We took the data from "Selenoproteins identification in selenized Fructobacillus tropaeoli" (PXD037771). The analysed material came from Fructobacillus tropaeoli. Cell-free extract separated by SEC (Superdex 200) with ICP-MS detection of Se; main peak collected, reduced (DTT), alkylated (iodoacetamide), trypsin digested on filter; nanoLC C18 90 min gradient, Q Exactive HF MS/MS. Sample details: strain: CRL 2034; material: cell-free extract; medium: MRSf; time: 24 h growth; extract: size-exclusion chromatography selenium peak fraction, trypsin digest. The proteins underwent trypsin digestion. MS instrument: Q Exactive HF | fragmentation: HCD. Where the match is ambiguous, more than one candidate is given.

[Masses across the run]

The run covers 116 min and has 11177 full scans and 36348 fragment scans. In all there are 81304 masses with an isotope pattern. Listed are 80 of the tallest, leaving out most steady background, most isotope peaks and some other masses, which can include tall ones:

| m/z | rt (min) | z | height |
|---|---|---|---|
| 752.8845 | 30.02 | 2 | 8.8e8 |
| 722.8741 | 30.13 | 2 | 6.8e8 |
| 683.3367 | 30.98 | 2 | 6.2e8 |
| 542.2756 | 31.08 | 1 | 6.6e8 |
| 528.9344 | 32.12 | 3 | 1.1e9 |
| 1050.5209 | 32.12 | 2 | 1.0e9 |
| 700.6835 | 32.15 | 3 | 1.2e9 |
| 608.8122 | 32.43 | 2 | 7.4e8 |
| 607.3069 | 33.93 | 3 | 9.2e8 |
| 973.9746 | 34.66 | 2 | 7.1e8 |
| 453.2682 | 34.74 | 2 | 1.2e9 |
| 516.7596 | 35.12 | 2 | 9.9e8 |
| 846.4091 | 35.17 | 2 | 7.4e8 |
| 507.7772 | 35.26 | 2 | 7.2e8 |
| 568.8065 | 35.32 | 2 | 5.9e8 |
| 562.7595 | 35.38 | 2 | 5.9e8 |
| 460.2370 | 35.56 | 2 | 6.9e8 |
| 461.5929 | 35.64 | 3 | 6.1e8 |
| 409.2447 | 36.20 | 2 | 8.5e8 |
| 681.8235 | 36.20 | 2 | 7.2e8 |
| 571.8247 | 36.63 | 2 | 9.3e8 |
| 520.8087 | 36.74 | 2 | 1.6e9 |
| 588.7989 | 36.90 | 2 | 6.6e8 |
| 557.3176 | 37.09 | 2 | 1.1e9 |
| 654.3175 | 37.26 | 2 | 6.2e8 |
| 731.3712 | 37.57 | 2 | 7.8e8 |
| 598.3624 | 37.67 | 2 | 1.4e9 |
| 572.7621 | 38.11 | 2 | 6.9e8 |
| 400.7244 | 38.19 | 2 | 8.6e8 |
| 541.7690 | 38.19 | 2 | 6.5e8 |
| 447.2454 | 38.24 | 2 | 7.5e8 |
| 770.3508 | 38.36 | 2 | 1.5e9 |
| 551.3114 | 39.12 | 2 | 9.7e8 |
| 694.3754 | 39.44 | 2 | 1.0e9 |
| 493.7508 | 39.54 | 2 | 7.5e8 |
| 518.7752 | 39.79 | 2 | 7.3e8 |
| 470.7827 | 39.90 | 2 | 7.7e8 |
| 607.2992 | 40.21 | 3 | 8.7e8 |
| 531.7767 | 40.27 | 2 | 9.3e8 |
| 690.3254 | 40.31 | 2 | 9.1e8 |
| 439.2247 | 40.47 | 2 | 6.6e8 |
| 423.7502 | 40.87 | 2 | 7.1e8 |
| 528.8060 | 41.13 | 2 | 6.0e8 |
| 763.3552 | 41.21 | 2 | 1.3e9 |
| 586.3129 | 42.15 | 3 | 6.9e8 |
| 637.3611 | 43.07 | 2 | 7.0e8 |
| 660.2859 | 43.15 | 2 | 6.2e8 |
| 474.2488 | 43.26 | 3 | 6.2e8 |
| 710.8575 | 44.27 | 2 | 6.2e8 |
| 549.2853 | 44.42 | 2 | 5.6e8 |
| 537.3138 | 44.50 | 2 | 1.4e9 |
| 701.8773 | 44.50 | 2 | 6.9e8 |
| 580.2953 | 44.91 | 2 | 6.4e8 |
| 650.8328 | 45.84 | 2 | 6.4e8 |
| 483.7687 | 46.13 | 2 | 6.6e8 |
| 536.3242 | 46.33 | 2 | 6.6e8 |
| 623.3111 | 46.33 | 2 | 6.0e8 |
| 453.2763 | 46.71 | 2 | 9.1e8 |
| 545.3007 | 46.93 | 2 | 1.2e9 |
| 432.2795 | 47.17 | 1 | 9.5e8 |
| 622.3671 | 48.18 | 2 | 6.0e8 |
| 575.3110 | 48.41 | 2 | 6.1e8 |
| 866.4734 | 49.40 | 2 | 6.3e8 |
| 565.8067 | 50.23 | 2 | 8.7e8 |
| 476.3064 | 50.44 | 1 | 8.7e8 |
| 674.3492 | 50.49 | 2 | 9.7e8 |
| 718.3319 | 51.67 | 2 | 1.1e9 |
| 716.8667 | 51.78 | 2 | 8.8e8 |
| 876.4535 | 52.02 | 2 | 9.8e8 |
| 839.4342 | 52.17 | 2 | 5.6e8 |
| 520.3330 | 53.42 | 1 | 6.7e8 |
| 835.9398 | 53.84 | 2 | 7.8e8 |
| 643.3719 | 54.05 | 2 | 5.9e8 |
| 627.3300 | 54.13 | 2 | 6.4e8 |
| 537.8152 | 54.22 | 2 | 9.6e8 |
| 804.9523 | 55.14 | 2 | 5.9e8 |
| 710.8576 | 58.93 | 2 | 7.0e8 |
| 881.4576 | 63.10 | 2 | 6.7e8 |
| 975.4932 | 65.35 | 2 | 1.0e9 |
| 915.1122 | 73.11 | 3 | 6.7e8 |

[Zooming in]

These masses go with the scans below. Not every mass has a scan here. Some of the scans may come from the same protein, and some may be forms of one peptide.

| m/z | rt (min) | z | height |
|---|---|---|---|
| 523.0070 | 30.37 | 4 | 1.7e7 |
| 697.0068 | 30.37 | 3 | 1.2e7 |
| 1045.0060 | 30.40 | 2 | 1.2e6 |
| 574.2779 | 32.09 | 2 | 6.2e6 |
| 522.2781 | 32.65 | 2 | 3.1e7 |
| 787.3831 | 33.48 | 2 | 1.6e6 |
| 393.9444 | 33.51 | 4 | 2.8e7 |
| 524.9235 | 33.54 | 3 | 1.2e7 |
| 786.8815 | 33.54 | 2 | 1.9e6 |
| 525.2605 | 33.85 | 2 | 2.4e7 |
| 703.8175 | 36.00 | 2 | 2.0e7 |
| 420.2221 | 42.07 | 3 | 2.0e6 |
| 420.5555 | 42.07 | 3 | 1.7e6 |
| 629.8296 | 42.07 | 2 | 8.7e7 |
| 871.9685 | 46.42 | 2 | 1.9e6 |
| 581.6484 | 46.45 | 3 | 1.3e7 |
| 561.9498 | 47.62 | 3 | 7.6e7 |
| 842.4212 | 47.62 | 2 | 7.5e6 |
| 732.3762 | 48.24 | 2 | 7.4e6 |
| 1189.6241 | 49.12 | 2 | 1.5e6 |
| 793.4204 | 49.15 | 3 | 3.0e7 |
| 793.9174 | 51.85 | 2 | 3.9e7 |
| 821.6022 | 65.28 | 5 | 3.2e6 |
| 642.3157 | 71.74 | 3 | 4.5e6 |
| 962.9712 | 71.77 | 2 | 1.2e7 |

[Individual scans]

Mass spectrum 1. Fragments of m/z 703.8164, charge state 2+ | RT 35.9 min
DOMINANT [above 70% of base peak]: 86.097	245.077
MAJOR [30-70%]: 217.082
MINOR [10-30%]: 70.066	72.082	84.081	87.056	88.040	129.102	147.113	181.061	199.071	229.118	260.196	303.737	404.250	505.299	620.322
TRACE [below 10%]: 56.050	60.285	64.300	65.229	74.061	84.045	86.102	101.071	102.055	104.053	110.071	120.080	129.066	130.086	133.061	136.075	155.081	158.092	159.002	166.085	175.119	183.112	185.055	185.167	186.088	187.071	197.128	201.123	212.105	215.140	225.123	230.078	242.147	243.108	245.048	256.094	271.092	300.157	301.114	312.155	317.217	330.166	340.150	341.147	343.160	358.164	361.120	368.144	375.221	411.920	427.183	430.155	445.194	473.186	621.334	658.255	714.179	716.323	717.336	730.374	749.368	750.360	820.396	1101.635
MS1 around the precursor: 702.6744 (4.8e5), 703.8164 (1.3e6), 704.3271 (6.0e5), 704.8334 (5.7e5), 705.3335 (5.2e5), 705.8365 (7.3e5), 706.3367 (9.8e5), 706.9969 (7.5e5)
Interpretation: DELDNAEDTSGIK
Conf.: 0.99
Fragment ions: y1 +K 147.11, y2 +I 260.20, y3 +G 317.22, y4 +S 404.25, y5 +T 505.30, y6 +D 620.32, y7 +E 749.37, y8 +A 820.40, b2 +DE 245.08, b3 +L 358.16, b4 +D 473.19, y1-H2O 129.10, y1-NH3 130.09, b3-H2O 340.15, a1 88.04, a2 217.08, a3 330.17, a4 445.19, internal NA-CO 158.09, internal NA 186.09, internal LD-CO 201.12, internal LD 229.12, internal DN 230.08, internal DNA 301.11, internal LDN 343.16, internal DNAE 430.16, immonium T 74.06, immonium E-H2O 84.05, immonium K-NH3 84.08, immonium L/I 86.10, immonium N 87.06, immonium E 102.06

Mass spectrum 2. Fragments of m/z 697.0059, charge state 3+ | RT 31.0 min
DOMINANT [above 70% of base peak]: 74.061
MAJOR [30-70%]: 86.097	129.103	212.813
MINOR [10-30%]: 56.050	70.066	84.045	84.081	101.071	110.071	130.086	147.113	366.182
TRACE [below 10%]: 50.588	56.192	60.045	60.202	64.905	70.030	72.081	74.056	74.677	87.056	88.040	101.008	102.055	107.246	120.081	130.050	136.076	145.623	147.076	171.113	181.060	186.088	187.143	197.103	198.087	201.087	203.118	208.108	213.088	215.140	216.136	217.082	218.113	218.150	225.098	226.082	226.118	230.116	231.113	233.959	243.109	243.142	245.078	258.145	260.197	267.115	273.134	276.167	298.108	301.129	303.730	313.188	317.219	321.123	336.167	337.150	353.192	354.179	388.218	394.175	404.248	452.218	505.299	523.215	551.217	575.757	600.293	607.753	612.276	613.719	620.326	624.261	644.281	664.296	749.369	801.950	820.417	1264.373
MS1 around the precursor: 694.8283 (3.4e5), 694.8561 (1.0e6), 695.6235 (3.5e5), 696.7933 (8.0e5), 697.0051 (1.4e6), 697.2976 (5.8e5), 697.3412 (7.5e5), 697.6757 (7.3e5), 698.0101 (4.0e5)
Relative to scan 1, this peptide measures about 682.38 Da heavier. The peaks in common include that scan's y1, y2, y3, y4, y5, y6 and y7.
Interpretation: QNKPSKDELDNAEDTSGIK
Conf.: 0.99
Fragment ions: y1 +K 147.11, y1²⁺ 74.06, y2 +I 260.20, y3 +G 317.22, y4 +S 404.25, y5 +T 505.30, y6 +D 620.33, y7 +E 749.37, b2 +QN 243.11, y1-H2O 129.10, y1-NH3 130.09, y7-H2O²⁺ 366.18, b2-H2O 225.10, b2-NH3 226.08, b3-H2O 353.19, b3-NH3 354.18, b4-NH3²⁺ 226.12, a1 101.07, internal GI 171.11, internal NA 186.09, internal AE 201.09, internal SK 216.14, internal DT 217.08, internal DE 245.08, internal SGI 258.15, internal KPS 313.19, immonium S 60.05, immonium P 70.07, immonium E-H2O 84.05, immonium K-NH3 84.08, immonium L/I 86.10, immonium N 87.06, immonium D 88.04, immonium E 102.06

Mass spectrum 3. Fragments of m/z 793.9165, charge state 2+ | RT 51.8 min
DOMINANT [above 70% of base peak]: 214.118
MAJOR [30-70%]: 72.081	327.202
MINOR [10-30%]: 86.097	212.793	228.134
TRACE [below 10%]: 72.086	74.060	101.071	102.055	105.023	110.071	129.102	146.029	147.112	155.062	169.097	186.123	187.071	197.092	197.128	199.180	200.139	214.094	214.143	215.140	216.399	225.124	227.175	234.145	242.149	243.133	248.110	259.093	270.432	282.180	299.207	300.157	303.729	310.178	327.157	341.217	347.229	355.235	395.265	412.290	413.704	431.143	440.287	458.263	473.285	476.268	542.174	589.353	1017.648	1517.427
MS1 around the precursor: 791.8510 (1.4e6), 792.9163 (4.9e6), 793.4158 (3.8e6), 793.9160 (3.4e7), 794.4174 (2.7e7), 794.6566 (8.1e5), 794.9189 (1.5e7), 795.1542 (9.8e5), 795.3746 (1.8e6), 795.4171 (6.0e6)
Interpretation: VNLLQGDEEIELSK
Conf.: 0.99
Fragment ions: y1 +K 147.11, y2 +S 234.15, y3 +L 347.23, y4 +E 476.27, y5 +I 589.35, b2 +VN 214.12, b3 +L 327.20, b4 +L 440.29, y1-H2O 129.10, y4-H2O 458.26, b2-NH3 197.09, b3-NH3 310.18, a2 186.12, a3 299.21, a4 412.29, internal LL-CO 199.18, internal NL-CO 200.14, internal EI-CO 215.14, internal EI-H2O 225.12, internal LL 227.18, internal NL 228.13, internal LQ 242.15, internal EI 243.13, internal EE 259.09, internal NLL 341.22, internal LLQ 355.24, internal GDEE 431.14, immonium V 72.08, immonium L/I 86.10, immonium Q 101.07, immonium E 102.06

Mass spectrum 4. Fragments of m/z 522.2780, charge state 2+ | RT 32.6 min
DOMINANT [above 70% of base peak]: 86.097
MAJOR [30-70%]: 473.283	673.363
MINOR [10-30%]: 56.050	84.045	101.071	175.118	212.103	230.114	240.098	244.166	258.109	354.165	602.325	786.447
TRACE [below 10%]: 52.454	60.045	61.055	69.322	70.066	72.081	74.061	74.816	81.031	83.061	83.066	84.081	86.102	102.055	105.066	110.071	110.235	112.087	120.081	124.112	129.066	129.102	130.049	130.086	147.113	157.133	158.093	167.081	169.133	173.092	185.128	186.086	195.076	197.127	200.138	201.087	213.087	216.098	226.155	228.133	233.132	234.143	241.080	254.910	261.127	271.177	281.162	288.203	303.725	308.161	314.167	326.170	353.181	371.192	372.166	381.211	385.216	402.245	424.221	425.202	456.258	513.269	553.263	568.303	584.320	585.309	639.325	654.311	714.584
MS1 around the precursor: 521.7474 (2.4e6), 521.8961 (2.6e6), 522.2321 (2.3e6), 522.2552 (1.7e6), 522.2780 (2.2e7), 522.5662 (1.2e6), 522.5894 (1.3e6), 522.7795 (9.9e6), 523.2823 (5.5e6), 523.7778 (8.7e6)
Interpretation: QELAEANLR
Conf.: 0.99
Fragment ions: y1 +R 175.12, y2 +L 288.20, y3 +N 402.25, y4 +A 473.28, y5 +E 602.33, y6 +A 673.36, y7 +L 786.45, b2 +QE 258.11, b3 +L 371.19, y1-NH3 158.09, y2-NH3 271.18, y3-NH3 385.22, y4-NH3 456.26, y5-H2O 584.32, b2-H2O 240.10, b2-NH3 241.08, b3-H2O 353.18, b3-NH3 354.17, b4-H2O 424.22, b4-NH3 425.20, b5-H2O 553.26, a1 101.07, a2 230.11, precursor-H2O²⁺ 513.27, internal LA-CO 157.13, internal AE-CO 173.09, internal LA 185.13, internal AN 186.09, internal NL-CO 200.14, internal AE 201.09, internal NL 228.13, immonium E-H2O 84.05, immonium L/I 86.10, immonium E 102.06, immonium R-NH3 112.09

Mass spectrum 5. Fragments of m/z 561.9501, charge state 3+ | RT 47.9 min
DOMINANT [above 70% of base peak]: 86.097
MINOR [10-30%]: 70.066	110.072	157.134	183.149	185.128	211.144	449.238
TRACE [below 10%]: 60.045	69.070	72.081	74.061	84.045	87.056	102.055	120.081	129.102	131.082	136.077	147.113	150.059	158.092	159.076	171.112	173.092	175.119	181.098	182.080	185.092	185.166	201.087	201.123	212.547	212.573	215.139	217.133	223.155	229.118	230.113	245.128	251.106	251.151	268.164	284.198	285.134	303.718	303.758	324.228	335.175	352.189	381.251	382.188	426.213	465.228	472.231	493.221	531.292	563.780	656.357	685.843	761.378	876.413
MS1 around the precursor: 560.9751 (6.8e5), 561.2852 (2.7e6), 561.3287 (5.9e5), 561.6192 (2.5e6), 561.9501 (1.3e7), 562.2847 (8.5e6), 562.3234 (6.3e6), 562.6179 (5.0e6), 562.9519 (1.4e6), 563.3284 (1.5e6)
Interpretation: IAEPFHLDTENIER
Conf.: 0.99
Fragment ions: y1 +R 175.12, y4 +NIE 531.29, y6 +TE 761.38, y7 +D 876.41, y9²⁺ +HL 563.78, y11²⁺ +PF 685.84, b2 +IA 185.13, y1-NH3 158.09, a2 157.13, internal AE-CO 173.09, internal AE 201.09, internal LD-CO 201.12, internal PF-CO 217.13, internal HL-CO 223.16, internal LD 229.12, internal PF 245.13, internal HL 251.15, internal FH 285.13, internal PFH 382.19, immonium P 70.07, immonium T 74.06, immonium E-H2O 84.05, immonium L/I 86.10, immonium N 87.06, immonium E 102.06, immonium H 110.07, immonium F 120.08

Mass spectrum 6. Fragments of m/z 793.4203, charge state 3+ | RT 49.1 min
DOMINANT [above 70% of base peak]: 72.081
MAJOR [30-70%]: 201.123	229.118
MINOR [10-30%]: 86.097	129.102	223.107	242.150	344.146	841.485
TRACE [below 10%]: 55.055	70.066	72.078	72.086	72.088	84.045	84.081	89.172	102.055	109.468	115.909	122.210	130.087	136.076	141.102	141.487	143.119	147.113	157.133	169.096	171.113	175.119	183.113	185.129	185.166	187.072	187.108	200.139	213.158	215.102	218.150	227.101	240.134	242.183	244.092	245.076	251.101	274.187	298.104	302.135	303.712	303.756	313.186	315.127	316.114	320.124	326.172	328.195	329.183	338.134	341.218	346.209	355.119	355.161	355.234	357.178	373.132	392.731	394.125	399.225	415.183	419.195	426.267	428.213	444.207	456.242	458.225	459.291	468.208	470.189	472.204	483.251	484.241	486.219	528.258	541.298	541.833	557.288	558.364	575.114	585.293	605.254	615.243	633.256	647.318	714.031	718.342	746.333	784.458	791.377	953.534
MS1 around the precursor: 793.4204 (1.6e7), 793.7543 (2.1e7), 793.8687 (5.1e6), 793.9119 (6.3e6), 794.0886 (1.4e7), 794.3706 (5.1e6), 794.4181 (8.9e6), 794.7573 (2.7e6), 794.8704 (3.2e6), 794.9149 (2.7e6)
Interpretation: VEDAGIAIVDEKGEPAPEVLQAK
Conf.: 0.99
Fragment ions: y1 +K 147.11, y2 +A 218.15, y3 +Q 346.21, y4 +L 459.29, y5 +V 558.36, y7 +PE 784.46, y7²⁺ 392.73, y10²⁺ +EPA 541.30, b2 +VE 229.12, b3 +D 344.15, b4 +A 415.18, b5 +G 472.20, b6 +I 585.29, y1-H2O 129.10, y1-NH3 130.09, y2-H2O 200.14, y3-NH3 329.18, a2 201.12, a5 444.21, internal PA-CO 141.10, internal GI-CO 143.12, internal IA-CO 157.13, internal PA 169.10, internal GI 171.11, internal IA 185.13, internal IV-CO 185.17, internal DA 187.07, internal VD-CO 187.11, internal IV 213.16, internal VD 215.10, internal EP 227.10, internal LQ 242.15, internal DAG 244.09, internal ED 245.08, internal EDA-H2O 298.10, internal LQA 313.19, internal EDA 316.11, internal PEV 326.17, internal VLQ 341.22, internal GEPA 355.16, internal GIAI 355.23, internal DAGI 357.18, internal AIVD 399.23, immonium P 70.07, immonium V 72.08, immonium E-H2O 84.05, immonium K-NH3 84.08, immonium L/I 86.10, immonium E 102.06

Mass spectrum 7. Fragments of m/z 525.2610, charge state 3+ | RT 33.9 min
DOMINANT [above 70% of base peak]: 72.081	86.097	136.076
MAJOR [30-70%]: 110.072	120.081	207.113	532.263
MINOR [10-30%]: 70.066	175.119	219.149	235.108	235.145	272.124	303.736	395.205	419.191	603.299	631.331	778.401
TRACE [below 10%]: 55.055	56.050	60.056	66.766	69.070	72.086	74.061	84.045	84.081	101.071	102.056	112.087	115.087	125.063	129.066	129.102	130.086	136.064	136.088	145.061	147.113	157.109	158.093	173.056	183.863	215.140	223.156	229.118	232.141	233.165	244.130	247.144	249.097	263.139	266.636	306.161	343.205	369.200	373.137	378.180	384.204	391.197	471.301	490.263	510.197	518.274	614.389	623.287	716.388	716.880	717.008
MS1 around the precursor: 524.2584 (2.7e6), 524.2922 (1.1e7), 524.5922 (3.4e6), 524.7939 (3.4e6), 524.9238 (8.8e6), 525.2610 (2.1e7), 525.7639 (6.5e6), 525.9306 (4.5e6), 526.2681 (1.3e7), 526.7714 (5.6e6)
Interpretation: AYLDEQHIAYHGR picked at isotope +1
Conf.: 0.90
Fragment ions: y1 +R 175.12, y2 +G 232.14, y3 +H 369.20, y4 +Y 532.26, y4²⁺ 266.64, y5 +A 603.30, y6 +I 716.39, b2 +AY 235.11, y1-H2O 157.11, y1-NH3 158.09, a2 207.11, internal LD 229.12, internal DEQ 373.14, internal DEQH 510.20, immonium E-H2O 84.05, immonium L/I 86.10, immonium Q 101.07, immonium E 102.06, immonium H 110.07, immonium R-NH3 112.09, immonium Y 136.08

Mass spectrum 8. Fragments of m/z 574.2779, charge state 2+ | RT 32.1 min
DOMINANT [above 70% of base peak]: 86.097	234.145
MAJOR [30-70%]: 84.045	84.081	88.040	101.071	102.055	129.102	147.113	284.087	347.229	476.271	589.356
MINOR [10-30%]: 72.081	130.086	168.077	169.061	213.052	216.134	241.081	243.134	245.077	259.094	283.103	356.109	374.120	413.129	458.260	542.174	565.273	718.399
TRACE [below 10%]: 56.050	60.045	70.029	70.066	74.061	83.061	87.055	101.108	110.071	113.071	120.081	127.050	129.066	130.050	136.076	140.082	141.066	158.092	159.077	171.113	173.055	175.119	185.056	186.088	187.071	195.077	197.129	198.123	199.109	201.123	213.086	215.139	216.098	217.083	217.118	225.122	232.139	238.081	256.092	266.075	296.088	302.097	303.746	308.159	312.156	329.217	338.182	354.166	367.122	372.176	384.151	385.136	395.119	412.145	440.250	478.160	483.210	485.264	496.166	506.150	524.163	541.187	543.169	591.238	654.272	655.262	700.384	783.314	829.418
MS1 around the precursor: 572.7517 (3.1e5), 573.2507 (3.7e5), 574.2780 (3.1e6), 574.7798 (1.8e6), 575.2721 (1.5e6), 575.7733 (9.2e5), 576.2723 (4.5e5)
Compared with scan 3, the neutral mass is about 439.28 Da lighter. Recurring here: scan 3's y1, y2, y3, y4 and y5.
Interpretation: QGDEEIELSK
Conf.: 0.99
Fragment ions: y1 +K 147.11, y2 +S 234.15, y3 +L 347.23, y4 +E 476.27, y5 +I 589.36, y6 +E 718.40, b2 +QG 186.09, y1-H2O 129.10, y1-NH3 130.09, y2-H2O 216.13, y2-NH3 217.12, y3-H2O 329.22, y4-H2O 458.26, y6-H2O 700.38, b2-H2O 168.08, b2-NH3 169.06, b3-H2O 283.10, b3-NH3 284.09, b4-H2O 412.15, b4-NH3 413.13, b5-H2O 541.19, b5-NH3 542.17, b6-H2O 654.27, b6-NH3 655.26, b7-H2O 783.31, a1 101.07, a2 158.09, precursor-H2O²⁺ 565.27, internal GD 173.06, internal LS 201.12, internal EI-CO 215.14, internal DE-CO 217.08, internal EI-H2O 225.12, internal EE-H2O 241.08, internal EI 243.13, internal DE 245.08, internal EE 259.09, internal GDE 302.10, internal EEI-H2O 354.17, internal DEE-H2O 356.11, internal EEI 372.18, internal DEE 374.12, internal EIEL 485.26, immonium S 60.05, immonium E-H2O 84.05, immonium K-NH3 84.08, immonium L/I 86.10, immonium D 88.04, immonium K 101.11, immonium E 102.06

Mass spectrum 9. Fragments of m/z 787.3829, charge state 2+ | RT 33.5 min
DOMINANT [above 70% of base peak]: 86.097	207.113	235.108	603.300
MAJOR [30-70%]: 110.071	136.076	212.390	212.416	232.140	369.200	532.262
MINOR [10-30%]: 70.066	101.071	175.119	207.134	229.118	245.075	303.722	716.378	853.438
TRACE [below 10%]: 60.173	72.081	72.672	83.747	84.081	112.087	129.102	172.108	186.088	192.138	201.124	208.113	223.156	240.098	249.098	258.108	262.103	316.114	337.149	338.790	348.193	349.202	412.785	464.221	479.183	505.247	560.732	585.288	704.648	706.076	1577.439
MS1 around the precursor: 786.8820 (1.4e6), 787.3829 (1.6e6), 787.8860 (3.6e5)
Interpretation: AYLDEQHIAYHGR picked at isotope +1
Conf.: 0.99
Fragment ions: y1 +R 175.12, y2 +G 232.14, y3 +H 369.20, y4 +Y 532.26, y5 +A 603.30, y6 +I 716.38, y7 +H 853.44, b2 +AY 235.11, b3 +L 348.19, a2 207.11, internal LD-CO 201.12, internal LD 229.12, internal EQ-H2O 240.10, internal DE 245.08, internal EQ 258.11, immonium L/I 86.10, immonium Q 101.07, immonium H 110.07, immonium R-NH3 112.09, immonium Y 136.08

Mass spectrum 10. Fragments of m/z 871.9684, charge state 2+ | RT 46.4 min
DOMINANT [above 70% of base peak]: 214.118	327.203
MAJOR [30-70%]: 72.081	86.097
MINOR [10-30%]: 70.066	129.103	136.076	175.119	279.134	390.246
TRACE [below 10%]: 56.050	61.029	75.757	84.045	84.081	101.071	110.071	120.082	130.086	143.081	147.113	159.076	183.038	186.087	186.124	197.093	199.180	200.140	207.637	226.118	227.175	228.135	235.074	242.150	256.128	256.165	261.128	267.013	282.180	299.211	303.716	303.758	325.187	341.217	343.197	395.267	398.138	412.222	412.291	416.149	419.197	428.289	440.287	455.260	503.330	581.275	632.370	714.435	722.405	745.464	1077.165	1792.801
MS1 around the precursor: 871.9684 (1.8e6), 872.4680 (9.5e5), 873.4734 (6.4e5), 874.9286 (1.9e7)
Relative to scan 3, this peptide measures about 156.10 Da heavier. Recurring here: that scan's b2, b3 and b4. Moved by the same mass: that scan's y2 to 390.25 (y3 here), y3 to 503.33 (y4 here), y4 to 632.37 (y5 here).
Interpretation: VNLLQGDEEIELSKR
Conf.: 0.99
Fragment ions: y1 +R 175.12, y3 +SK 390.25, y4 +L 503.33, y5 +E 632.37, b2 +VN 214.12, b3 +L 327.20, b4 +L 440.29, b2-NH3 197.09, a2 186.12, a3 299.21, a4 412.29, internal QG 186.09, internal LL-CO 199.18, internal NL-CO 200.14, internal LL 227.18, internal NL 228.14, internal LQ 242.15, internal NLL 341.22, immonium V 72.08, immonium E-H2O 84.05, immonium K-NH3 84.08, immonium L/I 86.10, immonium Q 101.07

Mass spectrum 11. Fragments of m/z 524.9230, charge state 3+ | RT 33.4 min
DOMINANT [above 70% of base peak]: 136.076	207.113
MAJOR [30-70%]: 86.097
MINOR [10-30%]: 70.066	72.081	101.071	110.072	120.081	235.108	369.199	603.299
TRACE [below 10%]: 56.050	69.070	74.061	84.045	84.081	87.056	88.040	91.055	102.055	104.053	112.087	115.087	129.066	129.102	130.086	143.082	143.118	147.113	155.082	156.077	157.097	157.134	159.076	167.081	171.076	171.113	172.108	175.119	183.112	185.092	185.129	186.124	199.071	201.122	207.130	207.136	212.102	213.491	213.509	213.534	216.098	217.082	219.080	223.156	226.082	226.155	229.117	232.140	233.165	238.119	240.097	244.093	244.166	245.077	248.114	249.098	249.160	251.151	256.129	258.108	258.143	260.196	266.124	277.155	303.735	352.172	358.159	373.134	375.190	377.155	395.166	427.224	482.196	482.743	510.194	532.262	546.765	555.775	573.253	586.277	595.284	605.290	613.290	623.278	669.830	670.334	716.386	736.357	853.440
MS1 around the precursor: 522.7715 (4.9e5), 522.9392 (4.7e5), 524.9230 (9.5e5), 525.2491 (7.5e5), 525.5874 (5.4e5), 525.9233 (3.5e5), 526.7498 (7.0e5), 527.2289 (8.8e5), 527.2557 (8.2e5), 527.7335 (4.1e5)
Interpretation: AYLDEQHIAYHGR
Conf.: 0.99
Fragment ions: y1 +R 175.12, y2 +G 232.14, y3 +H 369.20, y4 +Y 532.26, y5 +A 603.30, y6 +I 716.39, y7 +H 853.44, y7²⁺ 427.22, y9²⁺ +EQ 555.78, y10²⁺ +D 613.29, y11²⁺ +L 669.83, b2 +AY 235.11, y3-NH3 352.17, y5-NH3 586.28, y8-NH3²⁺ 482.74, y9-H2O²⁺ 546.77, a2 207.11, internal IA-CO 157.13, internal IA 185.13, internal LD-CO 201.12, internal DE-CO 217.08, internal HI-CO 223.16, internal LD 229.12, internal EQ-H2O 240.10, internal DE 245.08, internal YL-CO 249.16, internal HI 251.15, internal EQ 258.11, internal QH 266.12, internal YL 277.16, internal LDE 358.16, internal DEQ 373.13, internal EQH-H2O 377.16, internal EQH 395.17, internal DEQH 510.19, immonium E-H2O 84.05, immonium L/I 86.10, immonium D 88.04, immonium Q 101.07, immonium E 102.06, immonium H 110.07, immonium R-NH3 112.09, immonium Y 136.08, y11²⁺ iso1 670.33

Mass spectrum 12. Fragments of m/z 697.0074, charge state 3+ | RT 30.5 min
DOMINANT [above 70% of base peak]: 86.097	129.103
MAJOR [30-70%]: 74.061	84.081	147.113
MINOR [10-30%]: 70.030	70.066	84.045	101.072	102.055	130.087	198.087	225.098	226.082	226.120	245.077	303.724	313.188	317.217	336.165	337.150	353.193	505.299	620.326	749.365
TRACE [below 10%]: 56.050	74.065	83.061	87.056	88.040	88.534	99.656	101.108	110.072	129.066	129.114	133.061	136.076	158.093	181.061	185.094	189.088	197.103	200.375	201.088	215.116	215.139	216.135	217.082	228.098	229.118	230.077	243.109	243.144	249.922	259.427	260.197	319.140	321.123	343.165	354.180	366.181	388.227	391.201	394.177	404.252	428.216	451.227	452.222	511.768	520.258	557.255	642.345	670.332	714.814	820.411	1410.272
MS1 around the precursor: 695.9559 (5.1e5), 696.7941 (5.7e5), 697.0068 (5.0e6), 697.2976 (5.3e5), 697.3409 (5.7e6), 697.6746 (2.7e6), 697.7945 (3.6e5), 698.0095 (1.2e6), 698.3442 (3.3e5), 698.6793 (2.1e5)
Same precursor as scan 2 and at about the same time. Shared peaks include scan 2's y1, y1²⁺, y2, y3, y4, y5, y6 and y7.
Interpretation: QNKPSKDELDNAEDTSGIK
Conf.: 0.99
Fragment ions: y1 +K 147.11, y1²⁺ 74.06, y2 +I 260.20, y3 +G 317.22, y4 +S 404.25, y5 +T 505.30, y6 +D 620.33, y7 +E 749.37, y8 +A 820.41, b2 +QN 243.11, y1-H2O 129.10, y1-NH3 130.09, y7-H2O²⁺ 366.18, b2-H2O 225.10, b2-NH3 226.08, b3-H2O 353.19, b3-NH3 354.18, b4-NH3 451.23, b4-NH3²⁺ 226.12, b7-NH3²⁺ 391.20, b9-H2O²⁺ 511.77, a1 101.07, a2 215.12, internal PS 185.09, internal TS 189.09, internal AE 201.09, internal SK 216.14, internal DT 217.08, internal LD 229.12, internal DN 230.08, internal NK 243.14, internal DE 245.08, internal KPS 313.19, internal PSKD 428.22, internal PSKDE 557.26, immonium P 70.07, immonium E-H2O 84.05, immonium K-NH3 84.08, immonium L/I 86.10, immonium N 87.06, immonium D 88.04, immonium K 101.11, immonium E 102.06

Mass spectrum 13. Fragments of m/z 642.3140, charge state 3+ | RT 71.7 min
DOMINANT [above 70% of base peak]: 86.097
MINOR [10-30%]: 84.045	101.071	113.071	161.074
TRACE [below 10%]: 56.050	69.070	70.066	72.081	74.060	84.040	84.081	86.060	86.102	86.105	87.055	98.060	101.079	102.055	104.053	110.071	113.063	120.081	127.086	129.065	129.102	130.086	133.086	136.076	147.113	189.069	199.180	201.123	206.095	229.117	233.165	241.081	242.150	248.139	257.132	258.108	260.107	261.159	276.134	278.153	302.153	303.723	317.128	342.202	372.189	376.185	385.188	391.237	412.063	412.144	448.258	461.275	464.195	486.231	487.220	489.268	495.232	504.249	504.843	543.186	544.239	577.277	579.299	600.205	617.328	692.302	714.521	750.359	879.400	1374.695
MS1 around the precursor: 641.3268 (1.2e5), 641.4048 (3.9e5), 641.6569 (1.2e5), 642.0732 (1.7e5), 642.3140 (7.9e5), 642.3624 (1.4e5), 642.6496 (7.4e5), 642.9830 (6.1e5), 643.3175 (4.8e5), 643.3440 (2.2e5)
Interpretation: GMQFLDLIQEGNMGLMK
Conf.: 0.99
Fragment ions: y1 +K 147.11, y1²⁺ 74.06, y2 +M 278.15, y3 +L 391.24, y4 +G 448.26, y5 +M 579.30, y7 +GN 750.36, y8 +E 879.40, y11²⁺ +LIQ 617.33, b2 +GM 189.07, b3 +Q 317.13, b4 +F 464.20, b5 +L 577.28, b6 +D 692.30, y1-H2O 129.10, y1-NH3 130.09, y9-H2O²⁺ 495.23, a2 161.07, internal LD-CO 201.12, internal LD 229.12, internal FL-CO 233.17, internal IQ 242.15, internal QF-CO 248.14, internal QE 258.11, internal MQ 260.11, internal FL 261.16, internal QF 276.13, internal MGL 302.15, internal LDL 342.20, internal FLD 376.19, internal FLDL 489.27, internal QFLD 504.25, immonium E-H2O 84.05, immonium K-NH3 84.08, immonium L/I 86.10, immonium N 87.06, immonium Q 101.07, immonium E 102.06, immonium M 104.05, immonium F 120.08

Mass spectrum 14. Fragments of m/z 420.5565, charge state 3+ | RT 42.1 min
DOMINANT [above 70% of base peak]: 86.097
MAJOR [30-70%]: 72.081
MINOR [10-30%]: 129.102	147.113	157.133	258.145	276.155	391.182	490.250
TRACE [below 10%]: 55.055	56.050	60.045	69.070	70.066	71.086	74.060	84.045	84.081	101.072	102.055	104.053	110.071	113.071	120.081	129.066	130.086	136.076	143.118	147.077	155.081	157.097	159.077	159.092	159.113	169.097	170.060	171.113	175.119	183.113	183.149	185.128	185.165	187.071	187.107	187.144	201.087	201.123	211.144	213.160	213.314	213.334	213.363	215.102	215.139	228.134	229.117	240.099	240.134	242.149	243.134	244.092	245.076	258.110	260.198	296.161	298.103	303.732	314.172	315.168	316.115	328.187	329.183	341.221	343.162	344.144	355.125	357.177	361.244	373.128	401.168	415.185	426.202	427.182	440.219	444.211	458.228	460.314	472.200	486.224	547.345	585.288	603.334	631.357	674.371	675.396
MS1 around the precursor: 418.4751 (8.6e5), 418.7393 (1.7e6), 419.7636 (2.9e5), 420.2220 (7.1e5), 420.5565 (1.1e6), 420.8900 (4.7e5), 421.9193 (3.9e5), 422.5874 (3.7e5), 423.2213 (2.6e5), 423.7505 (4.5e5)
Interpretation: VEDAGIAIVDEK picked at isotope +1
Conf.: 0.99
Fragment ions: y1 +K 147.11, y1²⁺ 74.06, y2 +E 276.16, y3 +D 391.18, y4 +V 490.25, y5 +I 603.33, y6 +A 674.37, b2 +VE 229.12, b3 +D 344.14, b4 +A 415.19, b5 +G 472.20, b6 +I 585.29, y1-H2O 129.10, y1-NH3 130.09, y2-H2O 258.15, a2 201.12, a5 444.21, internal AG-CO 101.07, internal AG 129.07, internal GI-CO 143.12, internal IA-CO 157.13, internal DA-CO 159.08, internal GI 171.11, internal IA 185.13, internal IV-CO 185.17, internal DA 187.07, internal VD-CO 187.11, internal IV 213.16, internal VD 215.10, internal AGI 242.15, internal DAG 244.09, internal ED 245.08, internal EDA-H2O 298.10, internal EDA 316.12, internal IVD 328.19, internal DAGI 357.18, immonium V 72.08, immonium E-H2O 84.05, immonium K-NH3 84.08, immonium L/I 86.10, immonium E 102.06

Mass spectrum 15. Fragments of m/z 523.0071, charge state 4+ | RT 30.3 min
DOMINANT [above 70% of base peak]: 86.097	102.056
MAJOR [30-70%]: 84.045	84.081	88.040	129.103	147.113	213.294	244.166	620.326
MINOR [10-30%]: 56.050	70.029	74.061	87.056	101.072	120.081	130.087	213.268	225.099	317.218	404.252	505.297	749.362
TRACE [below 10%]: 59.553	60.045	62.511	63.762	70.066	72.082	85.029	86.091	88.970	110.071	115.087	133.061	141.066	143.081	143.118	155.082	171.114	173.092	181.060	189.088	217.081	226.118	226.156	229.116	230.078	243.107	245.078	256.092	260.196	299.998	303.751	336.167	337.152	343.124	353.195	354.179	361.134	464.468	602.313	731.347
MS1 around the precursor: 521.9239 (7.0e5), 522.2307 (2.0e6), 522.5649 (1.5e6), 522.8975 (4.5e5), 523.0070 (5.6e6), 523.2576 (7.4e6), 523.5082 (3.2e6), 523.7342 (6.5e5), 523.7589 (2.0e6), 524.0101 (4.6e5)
Same neutral mass as scan 12, in a different charge state and at about the same time. Recurring here: scan 12's y1, y1²⁺, y2, y3, y4, y5, y6 and y7.
Interpretation: QNKPSKDELDNAEDTSGIK
Conf.: 0.90
Fragment ions: y1 +K 147.11, y1²⁺ 74.06, y2 +I 260.20, y3 +G 317.22, y4 +S 404.25, y5 +T 505.30, y6 +D 620.33, y7 +E 749.36, b2 +QN 243.11, y1-H2O 129.10, y1-NH3 130.09, y6-H2O 602.31, y7-H2O 731.35, b2-H2O 225.10, b3-H2O 353.20, b3-NH3 354.18, b4-NH3²⁺ 226.12, a1 101.07, internal DTSG 361.13, immonium S 60.05, immonium P 70.07, immonium E-H2O 84.05, immonium K-NH3 84.08, immonium L/I 86.10, immonium N 87.06, immonium D 88.04, immonium E 102.06

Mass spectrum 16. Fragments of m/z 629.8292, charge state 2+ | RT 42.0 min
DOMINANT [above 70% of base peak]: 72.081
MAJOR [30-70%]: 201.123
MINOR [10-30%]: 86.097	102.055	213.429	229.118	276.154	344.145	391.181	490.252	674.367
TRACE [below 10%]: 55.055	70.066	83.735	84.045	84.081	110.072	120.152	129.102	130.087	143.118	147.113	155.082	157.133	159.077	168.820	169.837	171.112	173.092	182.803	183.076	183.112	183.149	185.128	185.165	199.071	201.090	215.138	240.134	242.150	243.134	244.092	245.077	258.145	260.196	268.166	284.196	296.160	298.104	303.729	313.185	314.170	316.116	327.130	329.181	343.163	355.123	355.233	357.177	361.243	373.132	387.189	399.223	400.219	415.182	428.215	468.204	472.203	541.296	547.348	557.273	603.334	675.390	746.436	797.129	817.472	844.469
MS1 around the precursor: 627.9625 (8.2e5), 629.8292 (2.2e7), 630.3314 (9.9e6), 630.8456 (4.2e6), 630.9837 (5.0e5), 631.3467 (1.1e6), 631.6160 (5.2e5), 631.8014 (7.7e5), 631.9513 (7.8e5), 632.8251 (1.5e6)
Compared with scan 6, the neutral mass is about 1119.60 Da lighter. Shared peaks include scan 6's b2, b3, b4, b5 and y1.
Interpretation: VEDAGIAIVDEK
Conf.: 0.99
Fragment ions: y1 +K 147.11, y2 +E 276.15, y3 +D 391.18, y4 +V 490.25, y5 +I 603.33, y6 +A 674.37, y8 +GI 844.47, b2 +VE 229.12, b3 +D 344.15, b4 +A 415.18, b5 +G 472.20, y1-H2O 129.10, y1-NH3 130.09, y2-H2O 258.15, a2 201.12, a4 387.19, internal GI-CO 143.12, internal IA-CO 157.13, internal GI 171.11, internal IA 185.13, internal AGI 242.15, internal DAG 244.09, internal ED 245.08, internal AIV 284.20, internal EDA-H2O 298.10, internal AGIA 313.19, internal EDA 316.12, internal GIAI 355.23, internal DAGI 357.18, internal EDAG 373.13, internal AIVD 399.22, immonium V 72.08, immonium E-H2O 84.05, immonium K-NH3 84.08, immonium L/I 86.10, immonium E 102.06
Probable co-eluting peptide: EALEAAGASVTLK (2+), giving y2 260.20, b3 314.17, y3 361.24, y8 746.44, y9 817.47

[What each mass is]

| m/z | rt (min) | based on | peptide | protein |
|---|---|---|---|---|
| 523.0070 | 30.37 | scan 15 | QNKPSKDELDNAEDTSGIK | sigA |
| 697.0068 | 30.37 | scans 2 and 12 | QNKPSKDELDNAEDTSGIK | sigA |
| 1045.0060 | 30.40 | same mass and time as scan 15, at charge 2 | QNKPSKDELDNAEDTSGIK | sigA |
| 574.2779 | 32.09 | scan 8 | QGDEEIELSK | sigA |
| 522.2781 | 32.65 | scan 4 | QELAEANLR | sigA |
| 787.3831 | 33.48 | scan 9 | AYLDEQHIAYHGR picked at isotope +1 | sigA |
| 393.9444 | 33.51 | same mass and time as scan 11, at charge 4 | AYLDEQHIAYHGR | sigA |
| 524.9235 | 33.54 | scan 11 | AYLDEQHIAYHGR | sigA |
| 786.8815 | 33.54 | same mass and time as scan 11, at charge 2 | AYLDEQHIAYHGR | sigA |
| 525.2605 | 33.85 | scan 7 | AYLDEQHIAYHGR picked at isotope +1 | sigA |
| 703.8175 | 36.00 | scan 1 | DELDNAEDTSGIK | sigA |
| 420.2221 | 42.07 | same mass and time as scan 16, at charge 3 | VEDAGIAIVDEK | sigA |
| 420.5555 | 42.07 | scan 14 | VEDAGIAIVDEK picked at isotope +1 | sigA |
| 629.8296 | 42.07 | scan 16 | VEDAGIAIVDEK | sigA |
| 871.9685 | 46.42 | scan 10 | VNLLQGDEEIELSKR | sigA |
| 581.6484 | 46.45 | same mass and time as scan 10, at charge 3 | VNLLQGDEEIELSKR | sigA |
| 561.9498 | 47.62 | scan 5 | IAEPFHLDTENIER | sigA |
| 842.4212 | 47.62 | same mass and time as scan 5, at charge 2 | IAEPFHLDTENIER | sigA |
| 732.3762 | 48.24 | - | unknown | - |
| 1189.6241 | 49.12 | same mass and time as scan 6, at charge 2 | VEDAGIAIVDEKGEPAPEVLQAK | sigA |
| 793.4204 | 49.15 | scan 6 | VEDAGIAIVDEKGEPAPEVLQAK | sigA |
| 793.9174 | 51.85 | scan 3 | VNLLQGDEEIELSK | sigA |
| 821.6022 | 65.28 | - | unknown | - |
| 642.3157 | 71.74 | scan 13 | GMQFLDLIQEGNMGLMK | sigA |
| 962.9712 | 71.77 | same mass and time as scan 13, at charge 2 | GMQFLDLIQEGNMGLMK | sigA |

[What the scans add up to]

- Scans 1, 2, 3, 4, 5, 6, 7, 8, 9, 10, 11, 12, 13, 14, 15 and 16: 11 peptides of RNA polymerase sigma factor SigA (sigA, A0A3F3GWJ7). These scans cover residues 15-27, 94-107, 112-153, 168-182, 192-200 and 213-229 of its 429 residues.